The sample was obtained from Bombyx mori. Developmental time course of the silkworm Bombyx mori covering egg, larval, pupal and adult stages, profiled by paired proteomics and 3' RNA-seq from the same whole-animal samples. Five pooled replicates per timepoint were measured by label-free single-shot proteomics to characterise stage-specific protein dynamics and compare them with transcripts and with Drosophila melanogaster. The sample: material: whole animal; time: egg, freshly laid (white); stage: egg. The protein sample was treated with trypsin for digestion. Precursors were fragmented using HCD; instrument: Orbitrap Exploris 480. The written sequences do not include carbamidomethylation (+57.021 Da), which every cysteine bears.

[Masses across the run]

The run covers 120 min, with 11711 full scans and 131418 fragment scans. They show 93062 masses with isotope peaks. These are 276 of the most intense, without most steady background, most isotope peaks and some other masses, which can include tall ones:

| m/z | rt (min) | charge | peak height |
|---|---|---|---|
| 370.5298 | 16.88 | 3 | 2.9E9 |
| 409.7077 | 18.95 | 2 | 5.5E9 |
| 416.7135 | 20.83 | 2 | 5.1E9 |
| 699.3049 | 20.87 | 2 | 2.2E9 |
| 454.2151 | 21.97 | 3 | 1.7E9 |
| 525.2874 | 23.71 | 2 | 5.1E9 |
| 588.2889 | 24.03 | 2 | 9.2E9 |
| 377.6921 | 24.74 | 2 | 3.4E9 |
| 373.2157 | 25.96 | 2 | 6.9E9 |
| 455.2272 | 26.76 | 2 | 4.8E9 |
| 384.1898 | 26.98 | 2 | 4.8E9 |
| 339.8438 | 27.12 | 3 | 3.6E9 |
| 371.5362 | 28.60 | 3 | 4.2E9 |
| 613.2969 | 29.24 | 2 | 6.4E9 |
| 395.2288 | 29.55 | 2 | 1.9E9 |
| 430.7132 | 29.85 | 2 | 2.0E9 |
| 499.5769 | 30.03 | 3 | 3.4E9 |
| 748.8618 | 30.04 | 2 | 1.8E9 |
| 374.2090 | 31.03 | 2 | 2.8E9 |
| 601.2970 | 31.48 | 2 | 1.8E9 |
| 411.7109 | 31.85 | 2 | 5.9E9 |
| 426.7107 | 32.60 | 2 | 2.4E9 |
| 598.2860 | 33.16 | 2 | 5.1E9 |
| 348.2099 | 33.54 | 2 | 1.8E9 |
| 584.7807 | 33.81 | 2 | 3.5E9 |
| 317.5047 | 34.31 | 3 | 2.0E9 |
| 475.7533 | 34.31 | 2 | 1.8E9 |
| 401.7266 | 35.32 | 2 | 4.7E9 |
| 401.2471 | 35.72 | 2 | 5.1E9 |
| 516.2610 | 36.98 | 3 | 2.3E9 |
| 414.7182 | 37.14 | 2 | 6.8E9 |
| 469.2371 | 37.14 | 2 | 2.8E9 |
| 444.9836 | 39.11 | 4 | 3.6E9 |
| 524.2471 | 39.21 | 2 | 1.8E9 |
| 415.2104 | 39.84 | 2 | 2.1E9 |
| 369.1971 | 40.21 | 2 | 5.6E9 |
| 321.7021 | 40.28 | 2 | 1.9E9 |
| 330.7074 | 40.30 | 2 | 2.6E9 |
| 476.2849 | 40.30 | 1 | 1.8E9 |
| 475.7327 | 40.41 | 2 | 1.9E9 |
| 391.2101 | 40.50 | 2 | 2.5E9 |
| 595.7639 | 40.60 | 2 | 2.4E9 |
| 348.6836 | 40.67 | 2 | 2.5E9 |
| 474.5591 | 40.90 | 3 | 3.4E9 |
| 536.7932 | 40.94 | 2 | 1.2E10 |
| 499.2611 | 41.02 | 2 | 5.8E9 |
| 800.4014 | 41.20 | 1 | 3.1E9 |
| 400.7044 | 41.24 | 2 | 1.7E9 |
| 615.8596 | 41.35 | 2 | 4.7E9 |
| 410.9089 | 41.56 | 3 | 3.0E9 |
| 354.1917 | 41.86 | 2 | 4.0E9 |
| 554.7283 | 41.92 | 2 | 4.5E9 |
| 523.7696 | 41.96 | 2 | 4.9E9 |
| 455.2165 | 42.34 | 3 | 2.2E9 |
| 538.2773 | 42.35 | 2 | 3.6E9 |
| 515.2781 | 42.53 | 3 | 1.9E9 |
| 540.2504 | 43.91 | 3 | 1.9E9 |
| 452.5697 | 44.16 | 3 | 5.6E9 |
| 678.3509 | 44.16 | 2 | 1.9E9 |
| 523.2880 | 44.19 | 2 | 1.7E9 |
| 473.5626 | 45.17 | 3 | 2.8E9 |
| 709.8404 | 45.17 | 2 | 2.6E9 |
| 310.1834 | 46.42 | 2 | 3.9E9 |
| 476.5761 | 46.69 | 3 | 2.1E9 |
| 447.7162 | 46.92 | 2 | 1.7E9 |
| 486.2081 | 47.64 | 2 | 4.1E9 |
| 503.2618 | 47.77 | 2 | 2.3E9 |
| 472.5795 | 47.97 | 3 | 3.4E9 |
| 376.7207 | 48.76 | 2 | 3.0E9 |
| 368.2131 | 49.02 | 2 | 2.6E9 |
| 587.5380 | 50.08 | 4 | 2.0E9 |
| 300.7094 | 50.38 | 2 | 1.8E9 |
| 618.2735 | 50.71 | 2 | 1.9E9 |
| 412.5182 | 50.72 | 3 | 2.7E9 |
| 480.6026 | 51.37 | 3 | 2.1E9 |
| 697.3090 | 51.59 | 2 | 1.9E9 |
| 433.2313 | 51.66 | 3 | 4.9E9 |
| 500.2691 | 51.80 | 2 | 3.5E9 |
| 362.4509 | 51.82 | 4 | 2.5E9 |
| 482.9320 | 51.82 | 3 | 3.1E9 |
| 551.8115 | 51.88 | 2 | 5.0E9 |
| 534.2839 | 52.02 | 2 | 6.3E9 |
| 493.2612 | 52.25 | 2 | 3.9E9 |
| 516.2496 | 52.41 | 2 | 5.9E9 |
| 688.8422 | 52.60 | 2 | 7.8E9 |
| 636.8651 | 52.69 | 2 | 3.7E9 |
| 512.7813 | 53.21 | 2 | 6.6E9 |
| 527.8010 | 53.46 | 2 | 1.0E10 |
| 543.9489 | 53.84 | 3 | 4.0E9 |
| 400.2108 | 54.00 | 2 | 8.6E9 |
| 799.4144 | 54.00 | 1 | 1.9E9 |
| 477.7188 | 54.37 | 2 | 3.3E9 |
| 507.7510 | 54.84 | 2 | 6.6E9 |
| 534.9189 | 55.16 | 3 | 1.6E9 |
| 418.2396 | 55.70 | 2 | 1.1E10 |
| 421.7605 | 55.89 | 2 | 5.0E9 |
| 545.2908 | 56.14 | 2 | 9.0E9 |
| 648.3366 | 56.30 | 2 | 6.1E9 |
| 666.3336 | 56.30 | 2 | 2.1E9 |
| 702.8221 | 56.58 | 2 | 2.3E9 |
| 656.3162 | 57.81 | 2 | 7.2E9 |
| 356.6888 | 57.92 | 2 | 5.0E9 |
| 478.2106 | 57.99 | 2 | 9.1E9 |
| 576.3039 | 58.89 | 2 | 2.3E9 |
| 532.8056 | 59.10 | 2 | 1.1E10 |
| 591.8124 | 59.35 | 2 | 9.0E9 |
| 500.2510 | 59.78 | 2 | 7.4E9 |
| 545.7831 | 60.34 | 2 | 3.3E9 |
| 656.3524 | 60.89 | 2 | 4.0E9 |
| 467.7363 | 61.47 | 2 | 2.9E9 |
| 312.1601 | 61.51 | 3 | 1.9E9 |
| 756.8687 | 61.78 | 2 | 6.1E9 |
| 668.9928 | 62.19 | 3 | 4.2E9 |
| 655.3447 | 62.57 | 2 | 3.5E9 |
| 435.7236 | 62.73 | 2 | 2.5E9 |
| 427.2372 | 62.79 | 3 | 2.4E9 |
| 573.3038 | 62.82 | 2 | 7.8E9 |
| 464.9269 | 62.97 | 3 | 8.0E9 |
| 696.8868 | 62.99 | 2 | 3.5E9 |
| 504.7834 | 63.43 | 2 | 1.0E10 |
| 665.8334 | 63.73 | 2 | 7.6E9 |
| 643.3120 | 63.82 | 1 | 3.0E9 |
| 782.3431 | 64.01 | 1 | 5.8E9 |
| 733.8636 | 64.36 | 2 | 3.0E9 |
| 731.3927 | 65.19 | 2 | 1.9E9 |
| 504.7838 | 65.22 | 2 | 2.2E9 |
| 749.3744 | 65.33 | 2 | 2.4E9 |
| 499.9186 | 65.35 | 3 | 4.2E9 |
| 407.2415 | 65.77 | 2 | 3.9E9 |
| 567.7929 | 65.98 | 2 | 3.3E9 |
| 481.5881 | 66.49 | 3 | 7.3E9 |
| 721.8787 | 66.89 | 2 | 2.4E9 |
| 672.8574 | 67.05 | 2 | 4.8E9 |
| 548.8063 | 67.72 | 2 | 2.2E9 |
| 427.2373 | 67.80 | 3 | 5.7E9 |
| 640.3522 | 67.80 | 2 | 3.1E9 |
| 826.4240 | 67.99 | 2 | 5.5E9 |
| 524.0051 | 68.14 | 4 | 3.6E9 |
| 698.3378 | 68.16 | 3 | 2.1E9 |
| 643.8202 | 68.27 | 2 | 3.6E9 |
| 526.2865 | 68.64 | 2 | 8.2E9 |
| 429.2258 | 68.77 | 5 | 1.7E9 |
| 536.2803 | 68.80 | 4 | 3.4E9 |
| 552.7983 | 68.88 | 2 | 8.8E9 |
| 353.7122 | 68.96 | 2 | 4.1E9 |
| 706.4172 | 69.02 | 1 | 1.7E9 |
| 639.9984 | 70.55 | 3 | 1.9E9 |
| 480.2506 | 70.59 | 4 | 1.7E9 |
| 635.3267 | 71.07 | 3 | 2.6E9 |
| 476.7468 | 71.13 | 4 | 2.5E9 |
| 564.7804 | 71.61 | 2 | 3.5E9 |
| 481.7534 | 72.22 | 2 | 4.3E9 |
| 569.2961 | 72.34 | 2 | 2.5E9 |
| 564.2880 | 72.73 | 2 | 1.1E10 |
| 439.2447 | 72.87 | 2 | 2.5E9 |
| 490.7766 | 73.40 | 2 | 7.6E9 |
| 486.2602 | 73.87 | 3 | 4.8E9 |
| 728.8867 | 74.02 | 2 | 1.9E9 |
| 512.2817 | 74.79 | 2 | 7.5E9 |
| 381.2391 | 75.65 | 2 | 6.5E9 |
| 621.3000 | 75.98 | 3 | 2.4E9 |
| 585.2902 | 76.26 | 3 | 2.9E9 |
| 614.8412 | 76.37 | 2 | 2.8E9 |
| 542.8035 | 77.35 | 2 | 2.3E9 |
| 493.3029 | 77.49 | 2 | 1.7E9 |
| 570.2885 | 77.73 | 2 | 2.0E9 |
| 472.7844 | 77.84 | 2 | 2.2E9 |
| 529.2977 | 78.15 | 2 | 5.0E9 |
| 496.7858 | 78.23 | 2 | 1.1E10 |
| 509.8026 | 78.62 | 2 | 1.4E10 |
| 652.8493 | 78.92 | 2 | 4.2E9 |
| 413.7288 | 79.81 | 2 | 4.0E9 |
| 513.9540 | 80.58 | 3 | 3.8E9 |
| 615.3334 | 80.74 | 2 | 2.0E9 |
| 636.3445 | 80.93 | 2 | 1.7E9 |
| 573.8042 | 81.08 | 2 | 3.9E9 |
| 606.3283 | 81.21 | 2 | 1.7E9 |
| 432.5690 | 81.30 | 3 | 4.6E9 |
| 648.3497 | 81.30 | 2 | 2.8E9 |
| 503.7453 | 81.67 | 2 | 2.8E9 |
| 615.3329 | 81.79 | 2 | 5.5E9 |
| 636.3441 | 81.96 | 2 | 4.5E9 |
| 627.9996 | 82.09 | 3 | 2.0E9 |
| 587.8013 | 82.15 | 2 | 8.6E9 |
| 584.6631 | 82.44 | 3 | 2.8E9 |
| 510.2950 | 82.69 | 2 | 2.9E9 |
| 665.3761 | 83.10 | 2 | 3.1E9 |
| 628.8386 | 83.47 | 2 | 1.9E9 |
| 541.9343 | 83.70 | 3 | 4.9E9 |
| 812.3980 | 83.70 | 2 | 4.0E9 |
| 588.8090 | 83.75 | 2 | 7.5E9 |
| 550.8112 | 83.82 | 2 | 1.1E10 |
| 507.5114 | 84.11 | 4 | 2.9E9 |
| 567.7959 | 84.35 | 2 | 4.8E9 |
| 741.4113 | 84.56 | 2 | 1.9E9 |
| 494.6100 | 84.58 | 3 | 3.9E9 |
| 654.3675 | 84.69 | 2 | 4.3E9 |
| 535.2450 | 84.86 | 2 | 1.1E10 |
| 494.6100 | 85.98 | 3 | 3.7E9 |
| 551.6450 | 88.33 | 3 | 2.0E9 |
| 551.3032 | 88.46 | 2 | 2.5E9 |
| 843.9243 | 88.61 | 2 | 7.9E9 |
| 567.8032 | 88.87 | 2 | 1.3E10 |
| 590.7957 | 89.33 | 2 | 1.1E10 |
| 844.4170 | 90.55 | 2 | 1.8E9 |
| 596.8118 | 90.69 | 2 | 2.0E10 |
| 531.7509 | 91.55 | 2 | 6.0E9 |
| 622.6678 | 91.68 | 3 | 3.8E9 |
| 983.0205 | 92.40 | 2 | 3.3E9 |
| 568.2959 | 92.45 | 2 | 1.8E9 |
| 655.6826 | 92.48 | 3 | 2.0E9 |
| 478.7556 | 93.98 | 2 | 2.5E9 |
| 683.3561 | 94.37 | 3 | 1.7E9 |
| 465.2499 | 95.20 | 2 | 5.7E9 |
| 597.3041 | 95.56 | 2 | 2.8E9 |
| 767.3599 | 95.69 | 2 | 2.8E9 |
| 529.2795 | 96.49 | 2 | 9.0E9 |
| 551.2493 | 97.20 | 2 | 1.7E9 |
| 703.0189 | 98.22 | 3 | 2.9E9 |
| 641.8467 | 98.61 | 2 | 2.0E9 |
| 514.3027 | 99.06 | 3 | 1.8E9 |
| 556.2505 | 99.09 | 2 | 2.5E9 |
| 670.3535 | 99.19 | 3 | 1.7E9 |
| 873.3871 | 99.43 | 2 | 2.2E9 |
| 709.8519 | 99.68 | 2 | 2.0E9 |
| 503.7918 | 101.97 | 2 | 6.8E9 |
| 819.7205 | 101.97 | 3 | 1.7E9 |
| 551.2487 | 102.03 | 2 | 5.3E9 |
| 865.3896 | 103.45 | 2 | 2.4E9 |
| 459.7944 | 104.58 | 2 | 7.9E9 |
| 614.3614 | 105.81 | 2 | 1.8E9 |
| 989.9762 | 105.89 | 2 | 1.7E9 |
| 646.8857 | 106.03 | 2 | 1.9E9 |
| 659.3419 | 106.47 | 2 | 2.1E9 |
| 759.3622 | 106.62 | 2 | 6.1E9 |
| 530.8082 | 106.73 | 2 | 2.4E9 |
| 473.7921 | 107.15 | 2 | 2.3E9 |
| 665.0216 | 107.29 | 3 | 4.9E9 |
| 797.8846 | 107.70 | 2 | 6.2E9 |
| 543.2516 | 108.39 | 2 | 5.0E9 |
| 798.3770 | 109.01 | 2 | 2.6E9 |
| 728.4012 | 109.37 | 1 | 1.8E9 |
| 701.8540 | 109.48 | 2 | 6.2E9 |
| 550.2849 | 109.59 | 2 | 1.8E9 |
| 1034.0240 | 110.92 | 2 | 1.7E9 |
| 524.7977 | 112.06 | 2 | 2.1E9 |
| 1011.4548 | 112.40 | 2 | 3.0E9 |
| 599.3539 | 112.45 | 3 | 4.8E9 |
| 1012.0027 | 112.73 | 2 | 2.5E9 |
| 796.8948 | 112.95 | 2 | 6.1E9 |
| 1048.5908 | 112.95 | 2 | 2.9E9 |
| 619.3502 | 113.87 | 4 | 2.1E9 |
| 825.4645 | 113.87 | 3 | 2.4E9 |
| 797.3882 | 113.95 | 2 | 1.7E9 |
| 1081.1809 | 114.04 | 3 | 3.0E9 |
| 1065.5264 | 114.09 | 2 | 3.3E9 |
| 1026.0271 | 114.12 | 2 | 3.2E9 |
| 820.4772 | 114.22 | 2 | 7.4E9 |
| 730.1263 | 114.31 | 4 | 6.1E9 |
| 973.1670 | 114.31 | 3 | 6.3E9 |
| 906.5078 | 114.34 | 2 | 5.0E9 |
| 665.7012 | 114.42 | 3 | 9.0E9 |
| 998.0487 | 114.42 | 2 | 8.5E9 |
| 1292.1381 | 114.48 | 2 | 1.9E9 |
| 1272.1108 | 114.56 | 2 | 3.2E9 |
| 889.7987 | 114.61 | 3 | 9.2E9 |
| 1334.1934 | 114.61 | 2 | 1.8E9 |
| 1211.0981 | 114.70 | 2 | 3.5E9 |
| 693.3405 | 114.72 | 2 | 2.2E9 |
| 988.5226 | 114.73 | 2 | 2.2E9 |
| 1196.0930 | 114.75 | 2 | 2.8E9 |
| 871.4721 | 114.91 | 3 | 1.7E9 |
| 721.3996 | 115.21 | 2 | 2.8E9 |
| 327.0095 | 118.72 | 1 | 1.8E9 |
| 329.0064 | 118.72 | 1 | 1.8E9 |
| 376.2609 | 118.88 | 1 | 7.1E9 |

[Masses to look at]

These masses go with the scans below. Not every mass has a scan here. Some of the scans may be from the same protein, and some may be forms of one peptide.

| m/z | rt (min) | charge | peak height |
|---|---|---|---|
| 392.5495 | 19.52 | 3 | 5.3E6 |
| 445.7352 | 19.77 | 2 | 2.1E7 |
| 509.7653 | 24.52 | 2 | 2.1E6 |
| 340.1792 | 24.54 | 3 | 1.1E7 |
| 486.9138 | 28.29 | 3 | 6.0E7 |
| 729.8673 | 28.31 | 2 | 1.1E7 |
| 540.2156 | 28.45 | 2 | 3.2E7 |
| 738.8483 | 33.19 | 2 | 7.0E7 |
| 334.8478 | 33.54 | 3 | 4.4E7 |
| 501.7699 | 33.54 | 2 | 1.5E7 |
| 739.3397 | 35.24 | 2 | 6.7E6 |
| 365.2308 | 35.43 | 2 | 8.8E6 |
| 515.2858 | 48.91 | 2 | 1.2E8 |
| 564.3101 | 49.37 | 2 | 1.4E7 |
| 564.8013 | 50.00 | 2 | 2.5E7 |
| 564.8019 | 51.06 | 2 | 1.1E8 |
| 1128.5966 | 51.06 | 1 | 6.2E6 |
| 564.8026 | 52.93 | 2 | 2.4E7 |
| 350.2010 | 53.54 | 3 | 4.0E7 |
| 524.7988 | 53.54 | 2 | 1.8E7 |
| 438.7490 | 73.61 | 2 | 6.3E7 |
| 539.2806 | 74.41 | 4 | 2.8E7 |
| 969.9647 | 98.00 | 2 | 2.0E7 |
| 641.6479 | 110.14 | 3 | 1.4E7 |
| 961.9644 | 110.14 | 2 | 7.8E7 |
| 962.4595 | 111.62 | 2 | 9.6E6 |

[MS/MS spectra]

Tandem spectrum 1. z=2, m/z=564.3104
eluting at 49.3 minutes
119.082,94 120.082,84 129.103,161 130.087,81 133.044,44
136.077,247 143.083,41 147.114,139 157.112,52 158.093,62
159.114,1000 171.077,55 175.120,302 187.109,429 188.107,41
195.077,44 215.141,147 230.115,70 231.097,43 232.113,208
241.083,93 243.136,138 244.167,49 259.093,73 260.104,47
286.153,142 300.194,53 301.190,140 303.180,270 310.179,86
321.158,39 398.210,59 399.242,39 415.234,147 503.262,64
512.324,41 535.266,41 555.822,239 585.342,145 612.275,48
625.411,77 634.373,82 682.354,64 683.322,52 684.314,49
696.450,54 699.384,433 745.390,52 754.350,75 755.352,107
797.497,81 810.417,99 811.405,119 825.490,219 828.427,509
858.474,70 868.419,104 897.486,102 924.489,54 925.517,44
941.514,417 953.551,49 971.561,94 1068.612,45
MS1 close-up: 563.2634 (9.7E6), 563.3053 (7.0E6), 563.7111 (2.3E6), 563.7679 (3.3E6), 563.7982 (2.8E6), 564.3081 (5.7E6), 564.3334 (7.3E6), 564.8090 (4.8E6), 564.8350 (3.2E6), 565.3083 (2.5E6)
ID: SVIENGINGPK [high, 99%]
Identified fragments: 129.103 y1-H2O+, 130.087 y1-NH3+, 147.114 y1+, 159.114 a2+, 187.109 b2+, 215.141 int IE-CO, 243.136 int IE, 244.167 y2+, 300.194 b3+, 301.190 y3+, 398.210 y4-NH3+, 415.234 y4+, 585.342 y6+, 682.354 y7-NH3+, 699.384 y7+, 810.417 y8-H2O+, 811.405 y8-NH3+, 828.427 y8+, 924.489 y9-NH3+, 941.514 y9+
Likely also present: RLLIEAEQR/2 at m/z 564.33, with 175.120 y1+, 303.180 y2+, 503.262 y4+, 625.411 b5+, 696.450 b6+, 745.390 y6+, 825.490 b7+, 858.474 y7+, 953.551 b8+, 971.561 y8+

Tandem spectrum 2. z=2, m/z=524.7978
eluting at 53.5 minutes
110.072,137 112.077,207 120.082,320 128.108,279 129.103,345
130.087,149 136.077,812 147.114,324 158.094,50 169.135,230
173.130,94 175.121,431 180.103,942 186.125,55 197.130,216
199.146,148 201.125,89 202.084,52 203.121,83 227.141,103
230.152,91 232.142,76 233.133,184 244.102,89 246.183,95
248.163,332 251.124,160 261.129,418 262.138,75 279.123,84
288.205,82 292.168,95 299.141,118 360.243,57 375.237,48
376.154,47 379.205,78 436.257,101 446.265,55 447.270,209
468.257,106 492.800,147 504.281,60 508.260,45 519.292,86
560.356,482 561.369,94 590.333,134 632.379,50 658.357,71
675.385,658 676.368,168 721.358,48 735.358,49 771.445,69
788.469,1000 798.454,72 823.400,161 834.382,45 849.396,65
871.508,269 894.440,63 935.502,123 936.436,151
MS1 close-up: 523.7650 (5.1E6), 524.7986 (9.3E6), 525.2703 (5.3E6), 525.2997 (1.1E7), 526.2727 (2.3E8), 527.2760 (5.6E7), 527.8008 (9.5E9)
ID: IM[Oxidation]IDLSGKR [high, 99%]
Identified fragments: 158.094 y1-NH3+, 175.121 y1+, 197.130 b2-CH4SO+, 233.133 a2+, 261.129 b2+, 376.154 int M[Oxidation]ID, 436.257 y8-CH4SO++, 447.270 y4+, 468.257 y8++, 492.800 prec-CH4SO++, 560.356 y5+, 658.357 y6-NH3+, 675.385 y6+, 771.445 y7-NH3+, 788.469 y7+, 871.508 y8-CH4SO+, 935.502 y8+

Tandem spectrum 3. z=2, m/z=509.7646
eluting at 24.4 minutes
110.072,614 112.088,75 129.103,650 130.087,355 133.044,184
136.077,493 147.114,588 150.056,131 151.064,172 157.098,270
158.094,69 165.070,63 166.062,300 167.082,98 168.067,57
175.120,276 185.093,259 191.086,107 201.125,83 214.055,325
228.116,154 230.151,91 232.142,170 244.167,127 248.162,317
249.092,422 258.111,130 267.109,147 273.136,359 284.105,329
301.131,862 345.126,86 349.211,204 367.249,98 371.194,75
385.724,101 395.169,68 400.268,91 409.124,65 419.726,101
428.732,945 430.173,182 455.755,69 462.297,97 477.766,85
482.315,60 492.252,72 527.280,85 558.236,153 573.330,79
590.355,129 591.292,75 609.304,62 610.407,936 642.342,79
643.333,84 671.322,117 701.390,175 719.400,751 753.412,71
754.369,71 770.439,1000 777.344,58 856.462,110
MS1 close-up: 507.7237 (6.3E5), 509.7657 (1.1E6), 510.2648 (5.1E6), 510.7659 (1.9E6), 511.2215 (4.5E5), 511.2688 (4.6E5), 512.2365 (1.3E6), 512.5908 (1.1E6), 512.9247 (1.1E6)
ID: TM[Oxidation]CPIRPK [high, 99%]
Identified fragments: 112.088 immonium R-NH3, 129.103 y1-H2O+, 130.087 y1-NH3+, 133.044 immonium C(cam), 147.114 y1+, 185.093 b2-CH4SO+, 244.167 y2+, 249.092 b2+, 345.126 b3-CH4SO+, 367.249 int PIR, 385.724 y6++, 400.268 y3+, 409.124 b3+, 477.766 prec-CH4SO++, 527.280 int CPIR, 610.407 y5+, 753.412 y6-NH3+, 770.439 y6+
Likely also present: YHEQLTTK/2 at m/z 510.26, with 248.162 y2+, 301.131 b2+, 349.211 y3+, 430.173 b3+, 462.297 y4+, 558.236 b4+, 590.355 y5+, 671.322 b5+, 719.400 y6+, 856.462 y7+

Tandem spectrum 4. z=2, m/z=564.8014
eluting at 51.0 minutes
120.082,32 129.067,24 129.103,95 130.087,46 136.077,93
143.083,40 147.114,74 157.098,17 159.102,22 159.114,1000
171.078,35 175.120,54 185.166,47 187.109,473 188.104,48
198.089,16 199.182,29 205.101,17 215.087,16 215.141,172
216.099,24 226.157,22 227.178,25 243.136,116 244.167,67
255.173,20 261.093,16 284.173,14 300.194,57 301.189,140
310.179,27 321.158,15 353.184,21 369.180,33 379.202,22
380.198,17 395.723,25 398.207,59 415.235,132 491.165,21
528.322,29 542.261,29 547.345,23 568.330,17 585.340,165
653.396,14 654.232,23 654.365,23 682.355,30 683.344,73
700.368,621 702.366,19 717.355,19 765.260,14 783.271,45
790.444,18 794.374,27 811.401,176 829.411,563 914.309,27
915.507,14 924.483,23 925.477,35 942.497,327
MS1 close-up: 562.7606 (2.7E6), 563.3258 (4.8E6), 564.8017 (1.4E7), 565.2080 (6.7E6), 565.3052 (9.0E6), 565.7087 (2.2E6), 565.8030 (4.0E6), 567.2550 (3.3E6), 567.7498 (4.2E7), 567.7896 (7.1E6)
Relative to scan 1, this peptide measures about 0.98 Da heavier. Shared peaks include scan 1's b2+, b3+, y1+, y2+, y3+, y4+ and y6+. Shifted by that mass: scan 1's y7+ to 700.368, y8+ to 829.411, y9+ to 942.497.
ID: SVIEN[Deamidated]GINGPK [high, 99%]
Identified fragments: 129.103 y1-H2O+, 130.087 y1-NH3+, 147.114 y1+, 159.114 a2+, 187.109 b2+, 215.141 int IE-CO, 226.157 y2-H2O+, 243.136 int IE, 244.167 y2+, 300.194 b3+, 301.189 y3+, 398.207 y4-NH3+, 415.235 y4+, 528.322 y5+, 585.340 y6+, 683.344 y7-NH3+, 700.368 y7+, 811.401 y8-H2O+, 829.411 y8+, 924.483 y9-H2O+, 925.477 y9-NH3+, 942.497 y9+

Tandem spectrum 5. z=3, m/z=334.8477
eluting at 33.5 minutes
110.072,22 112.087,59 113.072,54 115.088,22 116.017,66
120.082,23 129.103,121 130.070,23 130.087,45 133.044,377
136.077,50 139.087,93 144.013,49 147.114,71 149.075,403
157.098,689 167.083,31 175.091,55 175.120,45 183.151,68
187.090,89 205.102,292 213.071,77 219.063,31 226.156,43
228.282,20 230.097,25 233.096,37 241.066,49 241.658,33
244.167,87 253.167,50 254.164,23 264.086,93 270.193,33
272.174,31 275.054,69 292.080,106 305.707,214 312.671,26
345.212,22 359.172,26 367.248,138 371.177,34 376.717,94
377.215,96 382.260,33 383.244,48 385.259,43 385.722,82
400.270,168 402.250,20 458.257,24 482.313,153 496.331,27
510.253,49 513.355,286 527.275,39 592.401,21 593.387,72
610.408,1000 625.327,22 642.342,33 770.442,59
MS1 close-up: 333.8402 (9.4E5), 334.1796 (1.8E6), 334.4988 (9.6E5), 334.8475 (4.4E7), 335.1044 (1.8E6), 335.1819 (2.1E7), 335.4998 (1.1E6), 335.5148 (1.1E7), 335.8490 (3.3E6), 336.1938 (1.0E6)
Relative to scan 3, the neutral mass is about 15.99 Da lighter. Shared peaks include scan 3's y1+, y2+, y3+, y5+, y6+ and y6++. Shifted by that mass: scan 3's b2+ to 233.096.
ID: TMCPIRPK [high, 99%]
Identified fragments: 112.087 immonium R-NH3, 129.103 y1-H2O+, 130.087 y1-NH3+, 133.044 immonium C(cam), 147.114 y1+, 205.102 a2+, 226.156 y2-H2O+, 233.096 b2+, 244.167 y2+, 254.164 int RP, 264.086 int MC-CO, 270.193 int IR, 292.080 int MC, 305.707 y5++, 367.248 int PIR, 371.177 int CPI, 377.215 y6-NH3++, 382.260 y3-H2O+, 383.244 y3-NH3+, 385.722 y6++, 400.270 y3+, 496.331 y4-NH3+, 513.355 y4+, 527.275 int CPIR, 593.387 y5-NH3+, 610.408 y5+, 770.442 y6+

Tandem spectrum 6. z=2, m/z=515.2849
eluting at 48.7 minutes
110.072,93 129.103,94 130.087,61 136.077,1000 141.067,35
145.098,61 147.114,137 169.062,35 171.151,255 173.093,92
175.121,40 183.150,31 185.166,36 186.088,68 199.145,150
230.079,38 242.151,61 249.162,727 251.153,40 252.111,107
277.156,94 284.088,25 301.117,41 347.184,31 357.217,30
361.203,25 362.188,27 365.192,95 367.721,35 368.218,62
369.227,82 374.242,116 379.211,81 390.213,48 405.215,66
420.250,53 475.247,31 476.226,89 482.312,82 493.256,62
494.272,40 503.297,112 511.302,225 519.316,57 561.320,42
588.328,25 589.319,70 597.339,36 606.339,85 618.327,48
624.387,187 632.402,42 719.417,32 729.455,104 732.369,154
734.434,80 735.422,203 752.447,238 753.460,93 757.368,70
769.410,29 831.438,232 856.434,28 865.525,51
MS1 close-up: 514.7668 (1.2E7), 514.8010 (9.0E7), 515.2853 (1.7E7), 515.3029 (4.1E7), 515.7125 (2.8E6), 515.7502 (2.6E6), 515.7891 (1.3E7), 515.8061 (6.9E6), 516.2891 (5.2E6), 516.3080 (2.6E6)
ID: ANDPIVSSVK [fairly high, 90%]
Identified fragments: 129.103 y1-H2O+, 130.087 y1-NH3+, 147.114 y1+, 169.062 b2-NH3+, 186.088 b2+, 284.088 b3-NH3+, 301.117 b3+, 420.250 y4+, 519.316 y5+, 632.402 y6+, 729.455 y7+
Likely also present: TAVCDIPPR/2 at m/z 514.77, with 173.093 b2+, 175.121 y1+, 369.227 y3+, 482.312 y4+, 597.339 y5+, 757.368 y6+, 856.434 y7+

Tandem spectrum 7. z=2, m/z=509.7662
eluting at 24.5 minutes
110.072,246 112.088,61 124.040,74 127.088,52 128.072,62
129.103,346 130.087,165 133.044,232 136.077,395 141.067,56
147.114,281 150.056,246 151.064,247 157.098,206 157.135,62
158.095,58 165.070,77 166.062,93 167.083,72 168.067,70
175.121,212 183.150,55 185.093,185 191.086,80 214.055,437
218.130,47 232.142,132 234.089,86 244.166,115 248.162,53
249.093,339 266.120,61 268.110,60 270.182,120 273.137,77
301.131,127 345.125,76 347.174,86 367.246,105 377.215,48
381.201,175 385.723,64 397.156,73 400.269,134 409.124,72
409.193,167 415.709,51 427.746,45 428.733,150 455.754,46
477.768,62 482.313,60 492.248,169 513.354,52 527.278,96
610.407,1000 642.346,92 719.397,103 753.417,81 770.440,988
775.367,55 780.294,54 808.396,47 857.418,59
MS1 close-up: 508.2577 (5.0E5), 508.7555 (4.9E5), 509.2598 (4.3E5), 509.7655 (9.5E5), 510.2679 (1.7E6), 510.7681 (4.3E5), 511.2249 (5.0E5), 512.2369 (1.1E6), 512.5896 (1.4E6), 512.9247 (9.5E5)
Same precursor as scan 3 and at about the same time. The peaks in common include scan 3's b2+, b3+, y1+, y2+, y3+, y5+, y6+ and y6++.
ID: TM[Oxidation]CPIRPK [high, 99%]
Identified fragments: 112.088 immonium R-NH3, 129.103 y1-H2O+, 130.087 y1-NH3+, 133.044 immonium C(cam), 147.114 y1+, 185.093 b2-CH4SO+, 244.166 y2+, 249.093 b2+, 345.125 b3-CH4SO+, 367.246 int PIR, 385.723 y6++, 400.269 y3+, 409.124 b3+, 477.768 prec-CH4SO++, 513.354 y4+, 527.278 int CPIR, 610.407 y5+, 753.417 y6-NH3+, 770.440 y6+, 775.367 b6+

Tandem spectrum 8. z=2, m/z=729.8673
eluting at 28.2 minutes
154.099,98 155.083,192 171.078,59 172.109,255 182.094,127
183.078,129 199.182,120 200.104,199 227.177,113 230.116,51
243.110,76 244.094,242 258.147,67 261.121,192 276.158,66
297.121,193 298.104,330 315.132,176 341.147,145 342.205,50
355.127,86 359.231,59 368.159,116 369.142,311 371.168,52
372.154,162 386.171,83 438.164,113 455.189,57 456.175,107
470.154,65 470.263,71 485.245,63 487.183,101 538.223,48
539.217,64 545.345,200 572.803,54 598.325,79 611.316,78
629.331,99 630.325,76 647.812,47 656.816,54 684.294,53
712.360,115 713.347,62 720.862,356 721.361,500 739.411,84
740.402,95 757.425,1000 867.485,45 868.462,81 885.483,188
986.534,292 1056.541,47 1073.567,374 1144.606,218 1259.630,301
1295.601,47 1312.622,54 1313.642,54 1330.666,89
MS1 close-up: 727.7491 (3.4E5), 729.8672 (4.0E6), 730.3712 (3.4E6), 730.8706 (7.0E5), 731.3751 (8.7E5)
ID: QADASTQPDRLEK [high, 99%]
Identified fragments: 172.109 a2+, 182.094 b2-H2O+, 183.078 b2-NH3+, 200.104 b2+, 230.116 int TQ, 258.147 y2-H2O+, 276.158 y2+, 297.121 b3-H2O+, 298.104 b3-NH3+, 315.132 b3+, 341.147 int QPD, 368.159 b4-H2O+, 369.142 b4-NH3+, 386.171 b4+, 455.189 b5-H2O+, 456.175 b5-NH3+, 545.345 y4+, 572.803 y10++, 611.316 int PDRLE, 630.325 y11++, 647.812 b12-H2O++, 656.816 b12++, 684.294 b7-H2O+, 720.862 prec-H2O++, 721.361 prec-NH3++, 739.411 y6-H2O+, 740.402 y6-NH3+, 757.425 y6+, 868.462 y7-NH3+, 885.483 y7+, 986.534 y8+, 1056.541 y9-NH3+, 1073.567 y9+, 1144.606 y10+, 1259.630 y11+, 1295.601 b12-NH3+, 1312.622 b12+, 1313.642 y12-NH3+, 1330.666 y12+

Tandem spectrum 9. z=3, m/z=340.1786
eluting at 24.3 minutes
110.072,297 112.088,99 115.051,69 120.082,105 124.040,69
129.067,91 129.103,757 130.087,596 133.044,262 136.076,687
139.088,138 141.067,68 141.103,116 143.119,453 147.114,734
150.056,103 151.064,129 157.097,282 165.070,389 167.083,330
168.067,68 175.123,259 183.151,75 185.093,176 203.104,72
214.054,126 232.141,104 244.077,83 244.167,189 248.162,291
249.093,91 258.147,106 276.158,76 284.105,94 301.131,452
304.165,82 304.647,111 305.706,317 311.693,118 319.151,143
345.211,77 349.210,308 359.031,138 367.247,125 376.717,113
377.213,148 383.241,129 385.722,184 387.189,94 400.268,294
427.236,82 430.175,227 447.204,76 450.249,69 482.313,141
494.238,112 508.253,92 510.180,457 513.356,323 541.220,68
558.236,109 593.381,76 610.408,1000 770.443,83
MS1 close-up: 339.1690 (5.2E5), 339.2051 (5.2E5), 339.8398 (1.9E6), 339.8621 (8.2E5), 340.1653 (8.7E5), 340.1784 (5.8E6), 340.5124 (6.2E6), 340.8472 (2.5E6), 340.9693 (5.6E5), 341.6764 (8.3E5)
Same neutral mass as scan 3, at another charge and at about the same time. Recurring here: that scan's b2+, y1+, y2+, y3+, y5+, y6+ and y6++.
ID: TM[Oxidation]CPIRPK [high, 99%]
Identified fragments: 112.088 immonium R-NH3, 129.103 y1-H2O+, 130.087 y1-NH3+, 133.044 immonium C(cam), 147.114 y1+, 185.093 b2-CH4SO+, 244.167 y2+, 249.093 b2+, 305.706 y5++, 367.247 int PIR, 377.213 y6-NH3++, 383.241 y3-NH3+, 385.722 y6++, 400.268 y3+, 513.356 y4+, 593.381 y5-NH3+, 610.408 y5+, 770.443 y6+

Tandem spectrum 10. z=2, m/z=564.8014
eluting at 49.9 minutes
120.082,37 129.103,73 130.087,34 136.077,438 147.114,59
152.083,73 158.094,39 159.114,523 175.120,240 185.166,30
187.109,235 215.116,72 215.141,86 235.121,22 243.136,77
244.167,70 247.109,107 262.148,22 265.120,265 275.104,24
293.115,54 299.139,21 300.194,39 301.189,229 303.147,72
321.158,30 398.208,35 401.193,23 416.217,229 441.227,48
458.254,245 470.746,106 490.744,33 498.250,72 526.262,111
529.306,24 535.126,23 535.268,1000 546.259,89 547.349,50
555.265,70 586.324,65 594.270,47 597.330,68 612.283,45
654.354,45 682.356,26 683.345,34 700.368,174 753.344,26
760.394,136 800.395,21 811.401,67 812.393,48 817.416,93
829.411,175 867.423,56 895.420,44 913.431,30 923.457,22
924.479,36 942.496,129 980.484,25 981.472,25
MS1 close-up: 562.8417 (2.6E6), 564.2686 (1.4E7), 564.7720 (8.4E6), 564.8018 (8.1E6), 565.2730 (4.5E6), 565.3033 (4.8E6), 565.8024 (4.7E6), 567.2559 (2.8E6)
Same precursor as scan 4. A modification may sit on another residue here, which would move the fragments between the two sites. Recurring here: scan 4's b2+, b3+, y1+, y2+, y3+, y7+, y8+ and y9+.
ID: SVIENGIN[Deamidated]GPK [high, 99%]
Identified fragments: 129.103 y1-H2O+, 130.087 y1-NH3+, 147.114 y1+, 159.114 a2+, 187.109 b2+, 244.167 y2+, 300.194 b3+, 301.189 y3+, 398.208 y4-H2O+, 416.217 y4+, 529.306 y5+, 586.324 y6+, 683.345 y7-NH3+, 700.368 y7+, 811.401 y8-H2O+, 829.411 y8+, 867.423 b9-H2O+, 924.479 y9-H2O+, 942.496 y9+

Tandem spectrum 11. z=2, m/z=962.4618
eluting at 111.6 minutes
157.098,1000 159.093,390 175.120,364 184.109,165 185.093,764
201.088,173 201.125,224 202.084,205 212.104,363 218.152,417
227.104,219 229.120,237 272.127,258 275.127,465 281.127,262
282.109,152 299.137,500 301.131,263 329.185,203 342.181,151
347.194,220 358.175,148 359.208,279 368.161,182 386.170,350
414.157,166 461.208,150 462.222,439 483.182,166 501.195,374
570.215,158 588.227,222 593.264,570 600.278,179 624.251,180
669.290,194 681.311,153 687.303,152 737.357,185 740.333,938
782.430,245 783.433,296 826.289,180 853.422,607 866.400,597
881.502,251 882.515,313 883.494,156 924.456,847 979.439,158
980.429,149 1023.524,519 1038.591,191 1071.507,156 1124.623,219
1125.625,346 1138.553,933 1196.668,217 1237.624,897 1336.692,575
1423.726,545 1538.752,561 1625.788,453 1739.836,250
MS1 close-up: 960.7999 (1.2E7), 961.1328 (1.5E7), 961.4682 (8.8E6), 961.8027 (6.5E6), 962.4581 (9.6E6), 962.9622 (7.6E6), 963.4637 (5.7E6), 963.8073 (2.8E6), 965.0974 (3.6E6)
ID: SPNSN[Deamidated]SVVDVALFMDEAK [high, 99%]
Identified fragments: 157.098 a2+, 184.109 int PN-CO, 185.093 b2+, 201.088 int EA, 201.125 y2-NH3+, 202.084 int NS, 212.104 int PN, 218.152 y2+, 281.127 b3-H2O+, 282.109 b3-NH3+, 299.137 b3+, 329.185 y3-H2O+, 347.194 y3+, 358.175 a4+, 368.161 b4-H2O+, 386.170 b4+, 462.222 y4+, 483.182 b5-H2O+, 501.195 b5+, 570.215 b6-H2O+, 588.227 b6+, 593.264 y5+, 669.290 b7-H2O+, 687.303 b7+, 740.333 y6+, 853.422 y7+, 924.456 y8+, 1023.524 y9+, 1071.507 b11+, 1138.553 y10+, 1237.624 y11+, 1336.692 y12+, 1423.726 y13+, 1538.752 y14+, 1625.788 y15+, 1739.836 y16+

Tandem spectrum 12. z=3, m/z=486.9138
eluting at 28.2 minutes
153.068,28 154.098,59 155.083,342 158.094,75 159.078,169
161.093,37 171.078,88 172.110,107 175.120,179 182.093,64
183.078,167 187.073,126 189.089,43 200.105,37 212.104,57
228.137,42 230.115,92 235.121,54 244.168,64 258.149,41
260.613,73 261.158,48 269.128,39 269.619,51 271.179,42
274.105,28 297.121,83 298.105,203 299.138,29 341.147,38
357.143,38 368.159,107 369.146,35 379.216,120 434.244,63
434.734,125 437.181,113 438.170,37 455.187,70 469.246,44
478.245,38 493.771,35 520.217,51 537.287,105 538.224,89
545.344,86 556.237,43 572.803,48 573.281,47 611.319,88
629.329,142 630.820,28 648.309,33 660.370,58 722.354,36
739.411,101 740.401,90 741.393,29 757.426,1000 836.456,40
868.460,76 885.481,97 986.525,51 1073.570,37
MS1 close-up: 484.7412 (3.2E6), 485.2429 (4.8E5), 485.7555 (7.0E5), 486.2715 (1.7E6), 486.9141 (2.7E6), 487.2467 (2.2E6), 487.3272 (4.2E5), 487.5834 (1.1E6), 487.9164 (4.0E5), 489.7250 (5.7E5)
Same neutral mass as scan 8, at another charge and at about the same time. The peaks in common include that scan's b2+, y4+, y6+, y7+, y8+, y9+ and y10++.
ID: QADASTQPDRLEK [high, 99%]
Identified fragments: 159.078 int AS, 161.093 int ST-CO, 171.078 int ST-H2O, 172.110 a2+, 182.093 b2-H2O+, 183.078 b2-NH3+, 187.073 int AD, 189.089 int ST, 200.105 b2+, 212.104 int TQ-H2O, 230.115 int TQ, 258.149 y2-H2O+, 274.105 int DAS, 297.121 b3-H2O+, 298.105 b3-NH3+, 341.147 int QPD, 368.159 b4-H2O+, 369.146 b4-NH3+, 379.216 y6++, 434.244 y7-H2O++, 434.734 y7-NH3++, 455.187 b5-H2O+, 493.771 y8++, 537.287 y9++, 545.344 y4+, 556.237 b6-H2O+, 572.803 y10++, 611.319 int PDRLE, 648.309 b12-NH3++, 660.370 y5+, 739.411 y6-H2O+, 740.401 y6-NH3+, 757.426 y6+, 868.460 y7-NH3+, 885.481 y7+, 986.525 y8+, 1073.570 y9+

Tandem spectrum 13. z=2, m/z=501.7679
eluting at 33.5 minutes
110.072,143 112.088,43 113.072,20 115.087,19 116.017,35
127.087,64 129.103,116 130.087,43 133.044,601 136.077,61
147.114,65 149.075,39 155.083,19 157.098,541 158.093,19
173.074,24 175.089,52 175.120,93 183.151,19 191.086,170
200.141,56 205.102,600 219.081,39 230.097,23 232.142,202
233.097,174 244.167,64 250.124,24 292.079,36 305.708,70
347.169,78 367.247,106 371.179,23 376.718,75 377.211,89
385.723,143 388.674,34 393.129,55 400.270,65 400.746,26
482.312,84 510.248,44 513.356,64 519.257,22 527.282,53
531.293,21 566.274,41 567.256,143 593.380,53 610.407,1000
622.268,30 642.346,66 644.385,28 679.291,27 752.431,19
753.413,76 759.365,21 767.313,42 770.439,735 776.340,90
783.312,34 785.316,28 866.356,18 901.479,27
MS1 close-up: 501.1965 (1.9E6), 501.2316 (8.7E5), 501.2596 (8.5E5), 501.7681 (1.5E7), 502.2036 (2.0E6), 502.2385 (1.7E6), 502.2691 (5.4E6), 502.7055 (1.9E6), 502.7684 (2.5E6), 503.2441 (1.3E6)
The same neutral mass as scan 5, at another charge and at about the same time. Shared peaks include scan 5's y1+, y2+, y3+, y4+, y5+, y5++, y6+ and y6++.
ID: TMCPIRPK [high, 99%]
Identified fragments: 112.088 immonium R-NH3, 129.103 y1-H2O+, 130.087 y1-NH3+, 133.044 immonium C(cam), 147.114 y1+, 205.102 a2+, 233.097 b2+, 244.167 y2+, 292.079 int MC, 305.708 y5++, 367.247 int PIR, 371.179 b6-H2O++, 377.211 y6-NH3++, 385.723 y6++, 393.129 b3+, 400.270 y3+, 513.356 y4+, 527.282 int CPIR, 593.380 y5-NH3+, 610.407 y5+, 753.413 y6-NH3+, 759.365 b6+, 770.439 y6+, 901.479 y7+

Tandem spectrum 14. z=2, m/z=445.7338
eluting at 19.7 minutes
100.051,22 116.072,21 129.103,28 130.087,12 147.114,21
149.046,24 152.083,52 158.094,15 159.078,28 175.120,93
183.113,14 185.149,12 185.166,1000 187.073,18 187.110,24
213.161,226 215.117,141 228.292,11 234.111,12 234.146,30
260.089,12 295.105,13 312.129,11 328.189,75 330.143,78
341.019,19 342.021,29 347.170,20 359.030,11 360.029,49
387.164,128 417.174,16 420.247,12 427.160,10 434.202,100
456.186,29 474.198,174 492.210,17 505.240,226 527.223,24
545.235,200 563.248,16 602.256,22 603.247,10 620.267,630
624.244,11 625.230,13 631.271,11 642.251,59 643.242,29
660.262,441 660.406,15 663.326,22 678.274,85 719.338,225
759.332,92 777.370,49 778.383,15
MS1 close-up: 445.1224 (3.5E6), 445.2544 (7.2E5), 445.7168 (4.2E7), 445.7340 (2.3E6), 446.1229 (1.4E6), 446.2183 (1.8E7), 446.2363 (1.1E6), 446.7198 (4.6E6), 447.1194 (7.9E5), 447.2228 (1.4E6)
ID: INDQSVSK [fairly high, 90%]
Identified fragments: 129.103 y1-H2O+, 130.087 y1-NH3+, 147.114 y1+, 234.146 y2+, 420.247 y4+, 663.326 y6+, 777.370 y7+

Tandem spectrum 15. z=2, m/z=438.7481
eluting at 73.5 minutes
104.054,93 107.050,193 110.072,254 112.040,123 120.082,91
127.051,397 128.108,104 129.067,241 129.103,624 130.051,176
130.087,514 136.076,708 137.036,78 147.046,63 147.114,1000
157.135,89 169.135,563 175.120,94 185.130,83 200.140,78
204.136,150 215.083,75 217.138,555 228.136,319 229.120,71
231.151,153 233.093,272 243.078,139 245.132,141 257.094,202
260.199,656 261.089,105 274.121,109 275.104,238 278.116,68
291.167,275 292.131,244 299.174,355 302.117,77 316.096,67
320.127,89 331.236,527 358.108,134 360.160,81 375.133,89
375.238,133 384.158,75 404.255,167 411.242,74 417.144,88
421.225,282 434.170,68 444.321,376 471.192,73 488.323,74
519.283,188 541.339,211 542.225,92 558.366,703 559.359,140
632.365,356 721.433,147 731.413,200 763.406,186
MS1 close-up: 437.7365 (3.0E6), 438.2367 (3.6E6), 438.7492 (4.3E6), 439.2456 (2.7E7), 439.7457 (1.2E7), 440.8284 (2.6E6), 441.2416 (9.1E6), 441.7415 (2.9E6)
ID: IMIDLSGK [high, 99%]
Identified fragments: 104.054 immonium M, 129.103 y1-H2O+, 130.087 y1-NH3+, 147.114 y1+, 204.136 y2+, 217.138 a2+, 245.132 b2+, 291.167 y3+, 360.160 int MID, 404.255 y4+, 519.283 y5+, 632.365 y6+, 763.406 y7+

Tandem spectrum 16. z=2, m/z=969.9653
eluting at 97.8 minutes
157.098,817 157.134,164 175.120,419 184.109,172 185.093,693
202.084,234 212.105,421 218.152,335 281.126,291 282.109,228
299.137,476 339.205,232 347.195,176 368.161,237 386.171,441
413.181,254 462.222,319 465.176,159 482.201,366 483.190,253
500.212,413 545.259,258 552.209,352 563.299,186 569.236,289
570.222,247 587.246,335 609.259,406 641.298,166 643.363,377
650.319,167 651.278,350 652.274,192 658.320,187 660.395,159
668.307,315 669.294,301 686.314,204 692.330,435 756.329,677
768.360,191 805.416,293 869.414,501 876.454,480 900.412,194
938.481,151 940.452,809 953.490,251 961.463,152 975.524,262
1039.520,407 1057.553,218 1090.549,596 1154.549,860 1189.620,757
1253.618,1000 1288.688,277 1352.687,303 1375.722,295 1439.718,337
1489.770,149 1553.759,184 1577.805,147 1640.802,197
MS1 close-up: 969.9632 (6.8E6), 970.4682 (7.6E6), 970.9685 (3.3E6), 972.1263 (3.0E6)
Compared with scan 11, this peptide measures about 15.01 Da heavier. Recurring here: scan 11's b2+, b3+, b4+, y2+, y3+ and y4+. Moved by the same mass: scan 11's y14+ to 1553.759, y15+ to 1640.802.
ID: SPNSNSVVDVALFM[Oxidation]DEAK [high, 99%]
Identified fragments: 157.098 a2+, 184.109 int PN-CO, 185.093 b2+, 202.084 int NS, 212.105 int PN, 218.152 y2+, 281.126 b3-H2O+, 282.109 b3-NH3+, 299.137 b3+, 347.195 y3+, 368.161 b4-H2O+, 386.171 b4+, 413.181 int PNSN, 462.222 y4+, 482.201 b5-H2O+, 483.190 b5-NH3+, 500.212 b5+, 545.259 y5-CH4SO+, 569.236 b6-H2O+, 570.222 b6-NH3+, 587.246 b6+, 609.259 y5+, 658.320 a7+, 668.307 b7-H2O+, 669.294 b7-NH3+, 686.314 b7+, 692.330 y6-CH4SO+, 756.329 y6+, 768.360 b8-NH3+, 805.416 y7-CH4SO+, 869.414 y7+, 876.454 y8-CH4SO+, 900.412 b9+, 940.452 y8+, 975.524 y9-CH4SO+, 1039.520 y9+, 1090.549 y10-CH4SO+, 1154.549 y10+, 1189.620 y11-CH4SO+, 1253.618 y11+, 1288.688 y12-CH4SO+, 1352.687 y12+, 1375.722 y13-CH4SO+, 1439.718 y13+, 1489.770 y14-CH4SO+, 1553.759 y14+, 1640.802 y15+

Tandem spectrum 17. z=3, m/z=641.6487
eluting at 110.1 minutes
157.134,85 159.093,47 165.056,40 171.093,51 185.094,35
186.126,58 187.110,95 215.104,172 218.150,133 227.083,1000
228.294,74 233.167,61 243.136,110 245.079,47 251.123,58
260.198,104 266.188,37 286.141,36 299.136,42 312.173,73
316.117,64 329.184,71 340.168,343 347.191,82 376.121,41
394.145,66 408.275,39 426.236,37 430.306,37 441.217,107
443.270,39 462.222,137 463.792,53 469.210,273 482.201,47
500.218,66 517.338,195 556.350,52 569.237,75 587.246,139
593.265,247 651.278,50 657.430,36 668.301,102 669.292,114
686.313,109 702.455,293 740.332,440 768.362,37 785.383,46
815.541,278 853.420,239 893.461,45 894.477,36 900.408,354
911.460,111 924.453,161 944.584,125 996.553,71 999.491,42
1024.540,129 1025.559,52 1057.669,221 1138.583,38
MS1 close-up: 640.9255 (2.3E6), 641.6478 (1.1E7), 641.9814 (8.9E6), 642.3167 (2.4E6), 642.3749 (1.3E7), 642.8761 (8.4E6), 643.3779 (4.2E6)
Against scan 11, the neutral mass is about 0.98 Da lighter. Shared peaks include scan 11's b3+, y2+, y3+, y4+, y5+, y6+, y7+ and y8+. Moved by the same mass: scan 11's b5+ to 500.218, b6+ to 587.246, b7+ to 686.313.
ID: SPNSNSVVDVALFMDEAK [high, 99%]
Identified fragments: 185.094 b2+, 218.150 y2+, 286.141 int DVA, 299.136 b3+, 316.117 int DEA, 329.184 y3-H2O+, 347.191 y3+, 376.121 int MDE, 394.145 int FMD, 462.222 y4+, 482.201 b5-H2O+, 500.218 b5+, 569.237 b6-H2O+, 587.246 b6+, 593.265 y5+, 668.301 b7-H2O+, 669.292 b7-NH3+, 686.313 b7+, 740.332 y6+, 768.362 b8-NH3+, 785.383 b8+, 853.420 y7+, 900.408 b9+, 924.453 y8+, 999.491 b10+

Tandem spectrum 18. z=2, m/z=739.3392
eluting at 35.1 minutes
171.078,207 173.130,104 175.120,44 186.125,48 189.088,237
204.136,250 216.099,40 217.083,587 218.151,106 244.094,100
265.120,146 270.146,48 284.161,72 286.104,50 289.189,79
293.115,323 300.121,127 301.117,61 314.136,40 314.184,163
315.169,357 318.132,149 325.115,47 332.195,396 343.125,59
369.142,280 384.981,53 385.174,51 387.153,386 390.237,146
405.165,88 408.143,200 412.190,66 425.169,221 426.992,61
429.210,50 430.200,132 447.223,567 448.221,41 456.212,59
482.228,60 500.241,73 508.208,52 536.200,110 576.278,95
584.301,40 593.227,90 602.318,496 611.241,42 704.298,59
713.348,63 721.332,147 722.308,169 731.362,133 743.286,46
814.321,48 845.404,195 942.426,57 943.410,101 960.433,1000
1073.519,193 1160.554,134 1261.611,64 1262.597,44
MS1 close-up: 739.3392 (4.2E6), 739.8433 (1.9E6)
ID: TDTSIN[Deamidated]NEPDTAAK [fairly high, 95%]
Identified fragments: 189.088 a2+, 216.099 int NE-CO, 217.083 b2+, 218.151 y2+, 244.094 int NE, 289.189 y3+, 300.121 b3-H2O+, 314.136 int PDT, 318.132 b3+, 385.174 int PDTA, 387.153 b4-H2O+, 390.237 y4+, 405.165 b4+, 430.200 int SIN[Deamidated]N, 456.212 int PDTAA, 500.241 b5-H2O+, 602.318 y6+, 713.348 y7-H2O+, 731.362 y7+, 845.404 y8+, 942.426 y9-H2O+, 943.410 y9-NH3+, 960.433 y9+, 1073.519 y10+, 1160.554 y11+

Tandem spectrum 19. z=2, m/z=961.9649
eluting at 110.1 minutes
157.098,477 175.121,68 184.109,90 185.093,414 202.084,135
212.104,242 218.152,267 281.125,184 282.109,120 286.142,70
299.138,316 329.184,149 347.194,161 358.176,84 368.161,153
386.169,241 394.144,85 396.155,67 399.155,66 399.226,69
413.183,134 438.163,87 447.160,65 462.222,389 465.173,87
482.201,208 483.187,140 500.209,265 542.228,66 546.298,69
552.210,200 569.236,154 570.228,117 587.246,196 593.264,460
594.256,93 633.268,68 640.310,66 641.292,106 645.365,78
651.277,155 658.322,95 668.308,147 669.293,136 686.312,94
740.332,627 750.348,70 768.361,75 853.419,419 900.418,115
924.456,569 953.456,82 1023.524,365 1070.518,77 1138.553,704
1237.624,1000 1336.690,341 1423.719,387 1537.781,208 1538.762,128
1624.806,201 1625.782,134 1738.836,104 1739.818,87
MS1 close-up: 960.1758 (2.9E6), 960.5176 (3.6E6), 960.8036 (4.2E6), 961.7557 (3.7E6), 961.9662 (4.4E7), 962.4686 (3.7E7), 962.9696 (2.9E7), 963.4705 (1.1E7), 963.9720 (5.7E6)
The same neutral mass as scan 17, at another charge and at about the same time. Recurring here: that scan's b9+, y2+, y3+, y4+, y5+, y6+, y7+ and y8+.
ID: SPNSNSVVDVALFMDEAK [high, 99%]
Identified fragments: 157.098 a2+, 184.109 int PN-CO, 185.093 b2+, 202.084 int NS, 212.104 int PN, 218.152 y2+, 281.125 b3-H2O+, 282.109 b3-NH3+, 286.142 int DVA, 299.138 b3+, 329.184 y3-H2O+, 347.194 y3+, 358.176 a4+, 368.161 b4-H2O+, 386.169 b4+, 394.144 int FMD, 399.226 int DVAL, 413.183 int PNSN, 447.160 int MDEA, 462.222 y4+, 482.201 b5-H2O+, 483.187 b5-NH3+, 500.209 b5+, 569.236 b6-H2O+, 587.246 b6+, 593.264 y5+, 658.322 a7+, 668.308 b7-H2O+, 669.293 b7-NH3+, 686.312 b7+, 740.332 y6+, 768.361 b8-NH3+, 853.419 y7+, 900.418 b9+, 924.456 y8+, 953.456 prec-NH3++, 1023.524 y9+, 1070.518 b11+, 1138.553 y10+, 1237.624 y11+, 1336.690 y12+, 1423.719 y13+, 1624.806 y15+, 1738.836 y16+

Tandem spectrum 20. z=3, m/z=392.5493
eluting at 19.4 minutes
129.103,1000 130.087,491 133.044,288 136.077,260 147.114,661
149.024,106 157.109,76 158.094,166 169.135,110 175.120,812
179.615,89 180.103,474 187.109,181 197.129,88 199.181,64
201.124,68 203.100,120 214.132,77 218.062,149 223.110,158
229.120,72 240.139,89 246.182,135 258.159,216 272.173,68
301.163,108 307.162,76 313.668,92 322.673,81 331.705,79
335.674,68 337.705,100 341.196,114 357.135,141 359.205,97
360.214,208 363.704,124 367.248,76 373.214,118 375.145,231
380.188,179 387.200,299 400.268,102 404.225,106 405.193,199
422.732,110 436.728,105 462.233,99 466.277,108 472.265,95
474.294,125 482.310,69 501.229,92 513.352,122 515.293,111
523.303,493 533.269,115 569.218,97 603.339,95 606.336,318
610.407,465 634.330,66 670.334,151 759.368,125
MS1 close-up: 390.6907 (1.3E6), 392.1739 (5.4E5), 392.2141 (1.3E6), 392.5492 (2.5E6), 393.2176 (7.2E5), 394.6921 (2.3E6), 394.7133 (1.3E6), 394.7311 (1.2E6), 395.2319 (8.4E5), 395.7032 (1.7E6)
ID: RTM[Oxidation]CPIRPK with an M+1 precursor [high, 99%]
Identified fragments: 129.103 y1-H2O+, 130.087 y1-NH3+, 133.044 immonium C(cam), 147.114 y1+, 203.100 b3++, 258.159 b2+, 341.196 b3-CH4SO+, 367.248 int PIR, 400.268 y3+, 405.193 b3+, 501.229 b4-CH4SO+, 513.352 y4+, 610.407 y5+

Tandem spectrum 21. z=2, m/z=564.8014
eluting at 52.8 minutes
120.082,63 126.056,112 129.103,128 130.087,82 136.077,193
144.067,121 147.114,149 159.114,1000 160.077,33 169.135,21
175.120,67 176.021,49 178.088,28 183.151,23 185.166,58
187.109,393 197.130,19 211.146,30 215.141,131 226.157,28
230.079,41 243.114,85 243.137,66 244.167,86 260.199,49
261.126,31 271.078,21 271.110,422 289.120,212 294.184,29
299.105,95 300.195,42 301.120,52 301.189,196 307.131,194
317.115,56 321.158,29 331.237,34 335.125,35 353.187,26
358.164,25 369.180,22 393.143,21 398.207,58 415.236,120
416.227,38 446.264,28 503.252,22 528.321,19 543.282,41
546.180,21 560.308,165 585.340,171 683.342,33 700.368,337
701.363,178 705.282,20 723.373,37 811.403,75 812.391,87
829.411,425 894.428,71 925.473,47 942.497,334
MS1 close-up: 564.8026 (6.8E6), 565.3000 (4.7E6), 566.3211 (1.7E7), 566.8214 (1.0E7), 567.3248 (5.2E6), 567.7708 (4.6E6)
The same precursor as scan 4, but 2 min later. The peaks in common include that scan's y2+, y3+, y4+, y5+, y6+, y7+, y8+ and y9+.
ID: SVIEN[Deamidated]GINGPK [high, 99%]
Identified fragments: 129.103 y1-H2O+, 130.087 y1-NH3+, 147.114 y1+, 159.114 a2+, 187.109 b2+, 215.141 int IE-CO, 226.157 y2-H2O+, 243.137 int IE, 244.167 y2+, 300.195 b3+, 301.189 y3+, 358.164 int IEN[Deamidated], 398.207 y4-NH3+, 415.236 y4+, 528.321 y5+, 585.340 y6+, 683.342 y7-NH3+, 700.368 y7+, 811.403 y8-H2O+, 812.391 y8-NH3+, 829.411 y8+, 925.473 y9-NH3+, 942.497 y9+

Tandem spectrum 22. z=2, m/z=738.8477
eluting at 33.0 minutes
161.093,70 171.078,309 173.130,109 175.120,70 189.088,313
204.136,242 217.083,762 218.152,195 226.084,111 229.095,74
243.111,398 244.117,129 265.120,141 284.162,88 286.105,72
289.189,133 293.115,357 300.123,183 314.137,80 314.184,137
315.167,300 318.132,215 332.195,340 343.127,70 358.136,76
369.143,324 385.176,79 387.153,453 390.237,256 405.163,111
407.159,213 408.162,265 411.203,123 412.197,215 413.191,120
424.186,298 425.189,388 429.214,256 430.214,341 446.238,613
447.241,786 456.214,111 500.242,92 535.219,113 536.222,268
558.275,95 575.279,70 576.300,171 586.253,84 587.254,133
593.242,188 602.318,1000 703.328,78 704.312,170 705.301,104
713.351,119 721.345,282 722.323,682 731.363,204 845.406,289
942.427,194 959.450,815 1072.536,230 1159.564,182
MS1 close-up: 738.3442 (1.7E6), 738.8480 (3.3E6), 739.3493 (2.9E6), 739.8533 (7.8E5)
Against scan 18, this peptide measures about 0.98 Da lighter. The peaks in common include scan 18's b3+, b4+, y2+, y3+, y4+, y6+, y7+ and y8+. Shifted by that mass: that scan's y9+ to 959.450, y10+ to 1072.536, y11+ to 1159.564.
ID: TDTSINNEPDTAAK [high, 99%]
Identified fragments: 189.088 a2+, 217.083 b2+, 218.152 y2+, 289.189 y3+, 300.123 b3-H2O+, 314.137 int PDT, 315.167 int SIN, 318.132 b3+, 358.136 int NNE, 385.176 int PDTA, 387.153 b4-H2O+, 390.237 y4+, 405.163 b4+, 429.214 int SINN, 456.214 int PDTAA, 500.242 b5-H2O+, 602.318 y6+, 713.351 y7-H2O+, 731.363 y7+, 845.406 y8+, 942.427 y9-NH3+, 959.450 y9+, 1072.536 y10+, 1159.564 y11+

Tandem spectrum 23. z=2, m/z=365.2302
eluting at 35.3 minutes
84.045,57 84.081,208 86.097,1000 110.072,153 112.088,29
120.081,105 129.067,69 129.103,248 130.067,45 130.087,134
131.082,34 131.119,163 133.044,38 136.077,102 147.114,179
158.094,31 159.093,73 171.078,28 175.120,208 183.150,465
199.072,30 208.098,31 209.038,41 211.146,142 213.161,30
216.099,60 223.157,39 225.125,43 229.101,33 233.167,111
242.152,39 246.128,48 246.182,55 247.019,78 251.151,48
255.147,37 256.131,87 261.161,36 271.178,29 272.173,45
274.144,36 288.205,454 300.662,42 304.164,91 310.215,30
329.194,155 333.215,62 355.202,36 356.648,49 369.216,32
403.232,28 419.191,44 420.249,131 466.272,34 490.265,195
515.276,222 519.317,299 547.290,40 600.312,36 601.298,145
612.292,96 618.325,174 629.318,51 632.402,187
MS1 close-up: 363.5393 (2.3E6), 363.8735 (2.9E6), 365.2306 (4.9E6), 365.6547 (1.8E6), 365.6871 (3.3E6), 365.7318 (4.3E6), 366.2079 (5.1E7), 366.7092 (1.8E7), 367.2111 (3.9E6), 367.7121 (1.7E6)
Relative to scan 6, the neutral mass is about 300.11 Da lighter. The peaks in common include scan 6's y1+, y4+, y5+ and y6+.
ID: PIVSSVK [high, 99%]
Identified fragments: 84.081 immonium K-NH3, 86.097 immonium L/I, 129.103 y1-H2O+, 130.087 y1-NH3+, 147.114 y1+, 183.150 a2+, 211.146 b2+, 246.182 y2+, 310.215 b3+, 333.215 y3+, 420.249 y4+, 466.272 b5-H2O+, 519.317 y5+, 632.402 y6+

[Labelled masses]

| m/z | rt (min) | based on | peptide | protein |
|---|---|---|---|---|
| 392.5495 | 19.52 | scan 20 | RTM[Oxidation]CPIRPK with an M+1 precursor | Uncharacterized protein (A0A8R1WIC9) |
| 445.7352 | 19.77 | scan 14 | INDQSVSK | Uncharacterized protein (A0A8R1WIC9) |
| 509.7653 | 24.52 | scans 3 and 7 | TM[Oxidation]CPIRPK | Uncharacterized protein (A0A8R1WIC9) |
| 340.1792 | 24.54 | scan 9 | TM[Oxidation]CPIRPK | Uncharacterized protein (A0A8R1WIC9) |
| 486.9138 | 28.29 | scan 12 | QADASTQPDRLEK | Uncharacterized protein (A0A8R1WIC9) |
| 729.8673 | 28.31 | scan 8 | QADASTQPDRLEK | Uncharacterized protein (A0A8R1WIC9) |
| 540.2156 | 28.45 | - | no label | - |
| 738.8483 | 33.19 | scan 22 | TDTSINNEPDTAAK | Uncharacterized protein (A0A8R1WIC9) |
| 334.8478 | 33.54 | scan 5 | TMCPIRPK | Uncharacterized protein (A0A8R1WIC9) |
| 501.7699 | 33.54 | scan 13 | TMCPIRPK | Uncharacterized protein (A0A8R1WIC9) |
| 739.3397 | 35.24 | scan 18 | TDTSIN[Deamidated]NEPDTAAK | Uncharacterized protein (A0A8R1WIC9) |
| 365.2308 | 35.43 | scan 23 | PIVSSVK | Uncharacterized protein (A0A8R1WIC9) |
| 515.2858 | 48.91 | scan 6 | ANDPIVSSVK | Uncharacterized protein (A0A8R1WIC9) |
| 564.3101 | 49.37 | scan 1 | SVIENGINGPK | Uncharacterized protein (A0A8R1WIC9) |
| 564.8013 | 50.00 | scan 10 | SVIENGIN[Deamidated]GPK | Uncharacterized protein (A0A8R1WIC9) |
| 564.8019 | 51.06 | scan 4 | SVIEN[Deamidated]GINGPK | Uncharacterized protein (A0A8R1WIC9) |
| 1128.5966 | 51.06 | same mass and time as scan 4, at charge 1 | SVIEN[Deamidated]GINGPK | Uncharacterized protein (A0A8R1WIC9) |
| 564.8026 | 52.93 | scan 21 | SVIEN[Deamidated]GINGPK | Uncharacterized protein (A0A8R1WIC9) |
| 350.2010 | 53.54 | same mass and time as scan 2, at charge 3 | IM[Oxidation]IDLSGKR | Uncharacterized protein (A0A8R1WIC9) |
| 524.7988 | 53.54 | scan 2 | IM[Oxidation]IDLSGKR | Uncharacterized protein (A0A8R1WIC9) |
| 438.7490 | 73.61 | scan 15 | IMIDLSGK | Uncharacterized protein (A0A8R1WIC9) |
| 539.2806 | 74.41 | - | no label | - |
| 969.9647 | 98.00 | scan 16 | SPNSNSVVDVALFM[Oxidation]DEAK | Uncharacterized protein (A0A8R1WIC9) |
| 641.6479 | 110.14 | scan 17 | SPNSNSVVDVALFMDEAK | Uncharacterized protein (A0A8R1WIC9) |
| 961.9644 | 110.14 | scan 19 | SPNSNSVVDVALFMDEAK | Uncharacterized protein (A0A8R1WIC9) |
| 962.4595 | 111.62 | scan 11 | SPNSN[Deamidated]SVVDVALFMDEAK | Uncharacterized protein (A0A8R1WIC9) |

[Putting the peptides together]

- Scans 1, 2, 3, 4, 5, 6, 7, 8, 9, 10, 11, 12, 13, 14, 15, 16, 17, 18, 19, 20, 21, 22 and 23: 11 peptides of Uncharacterized protein (101744109, A0A8R1WIC9). These scans cover residues 74-90, 121-181 and 262-274 of its 544 residues.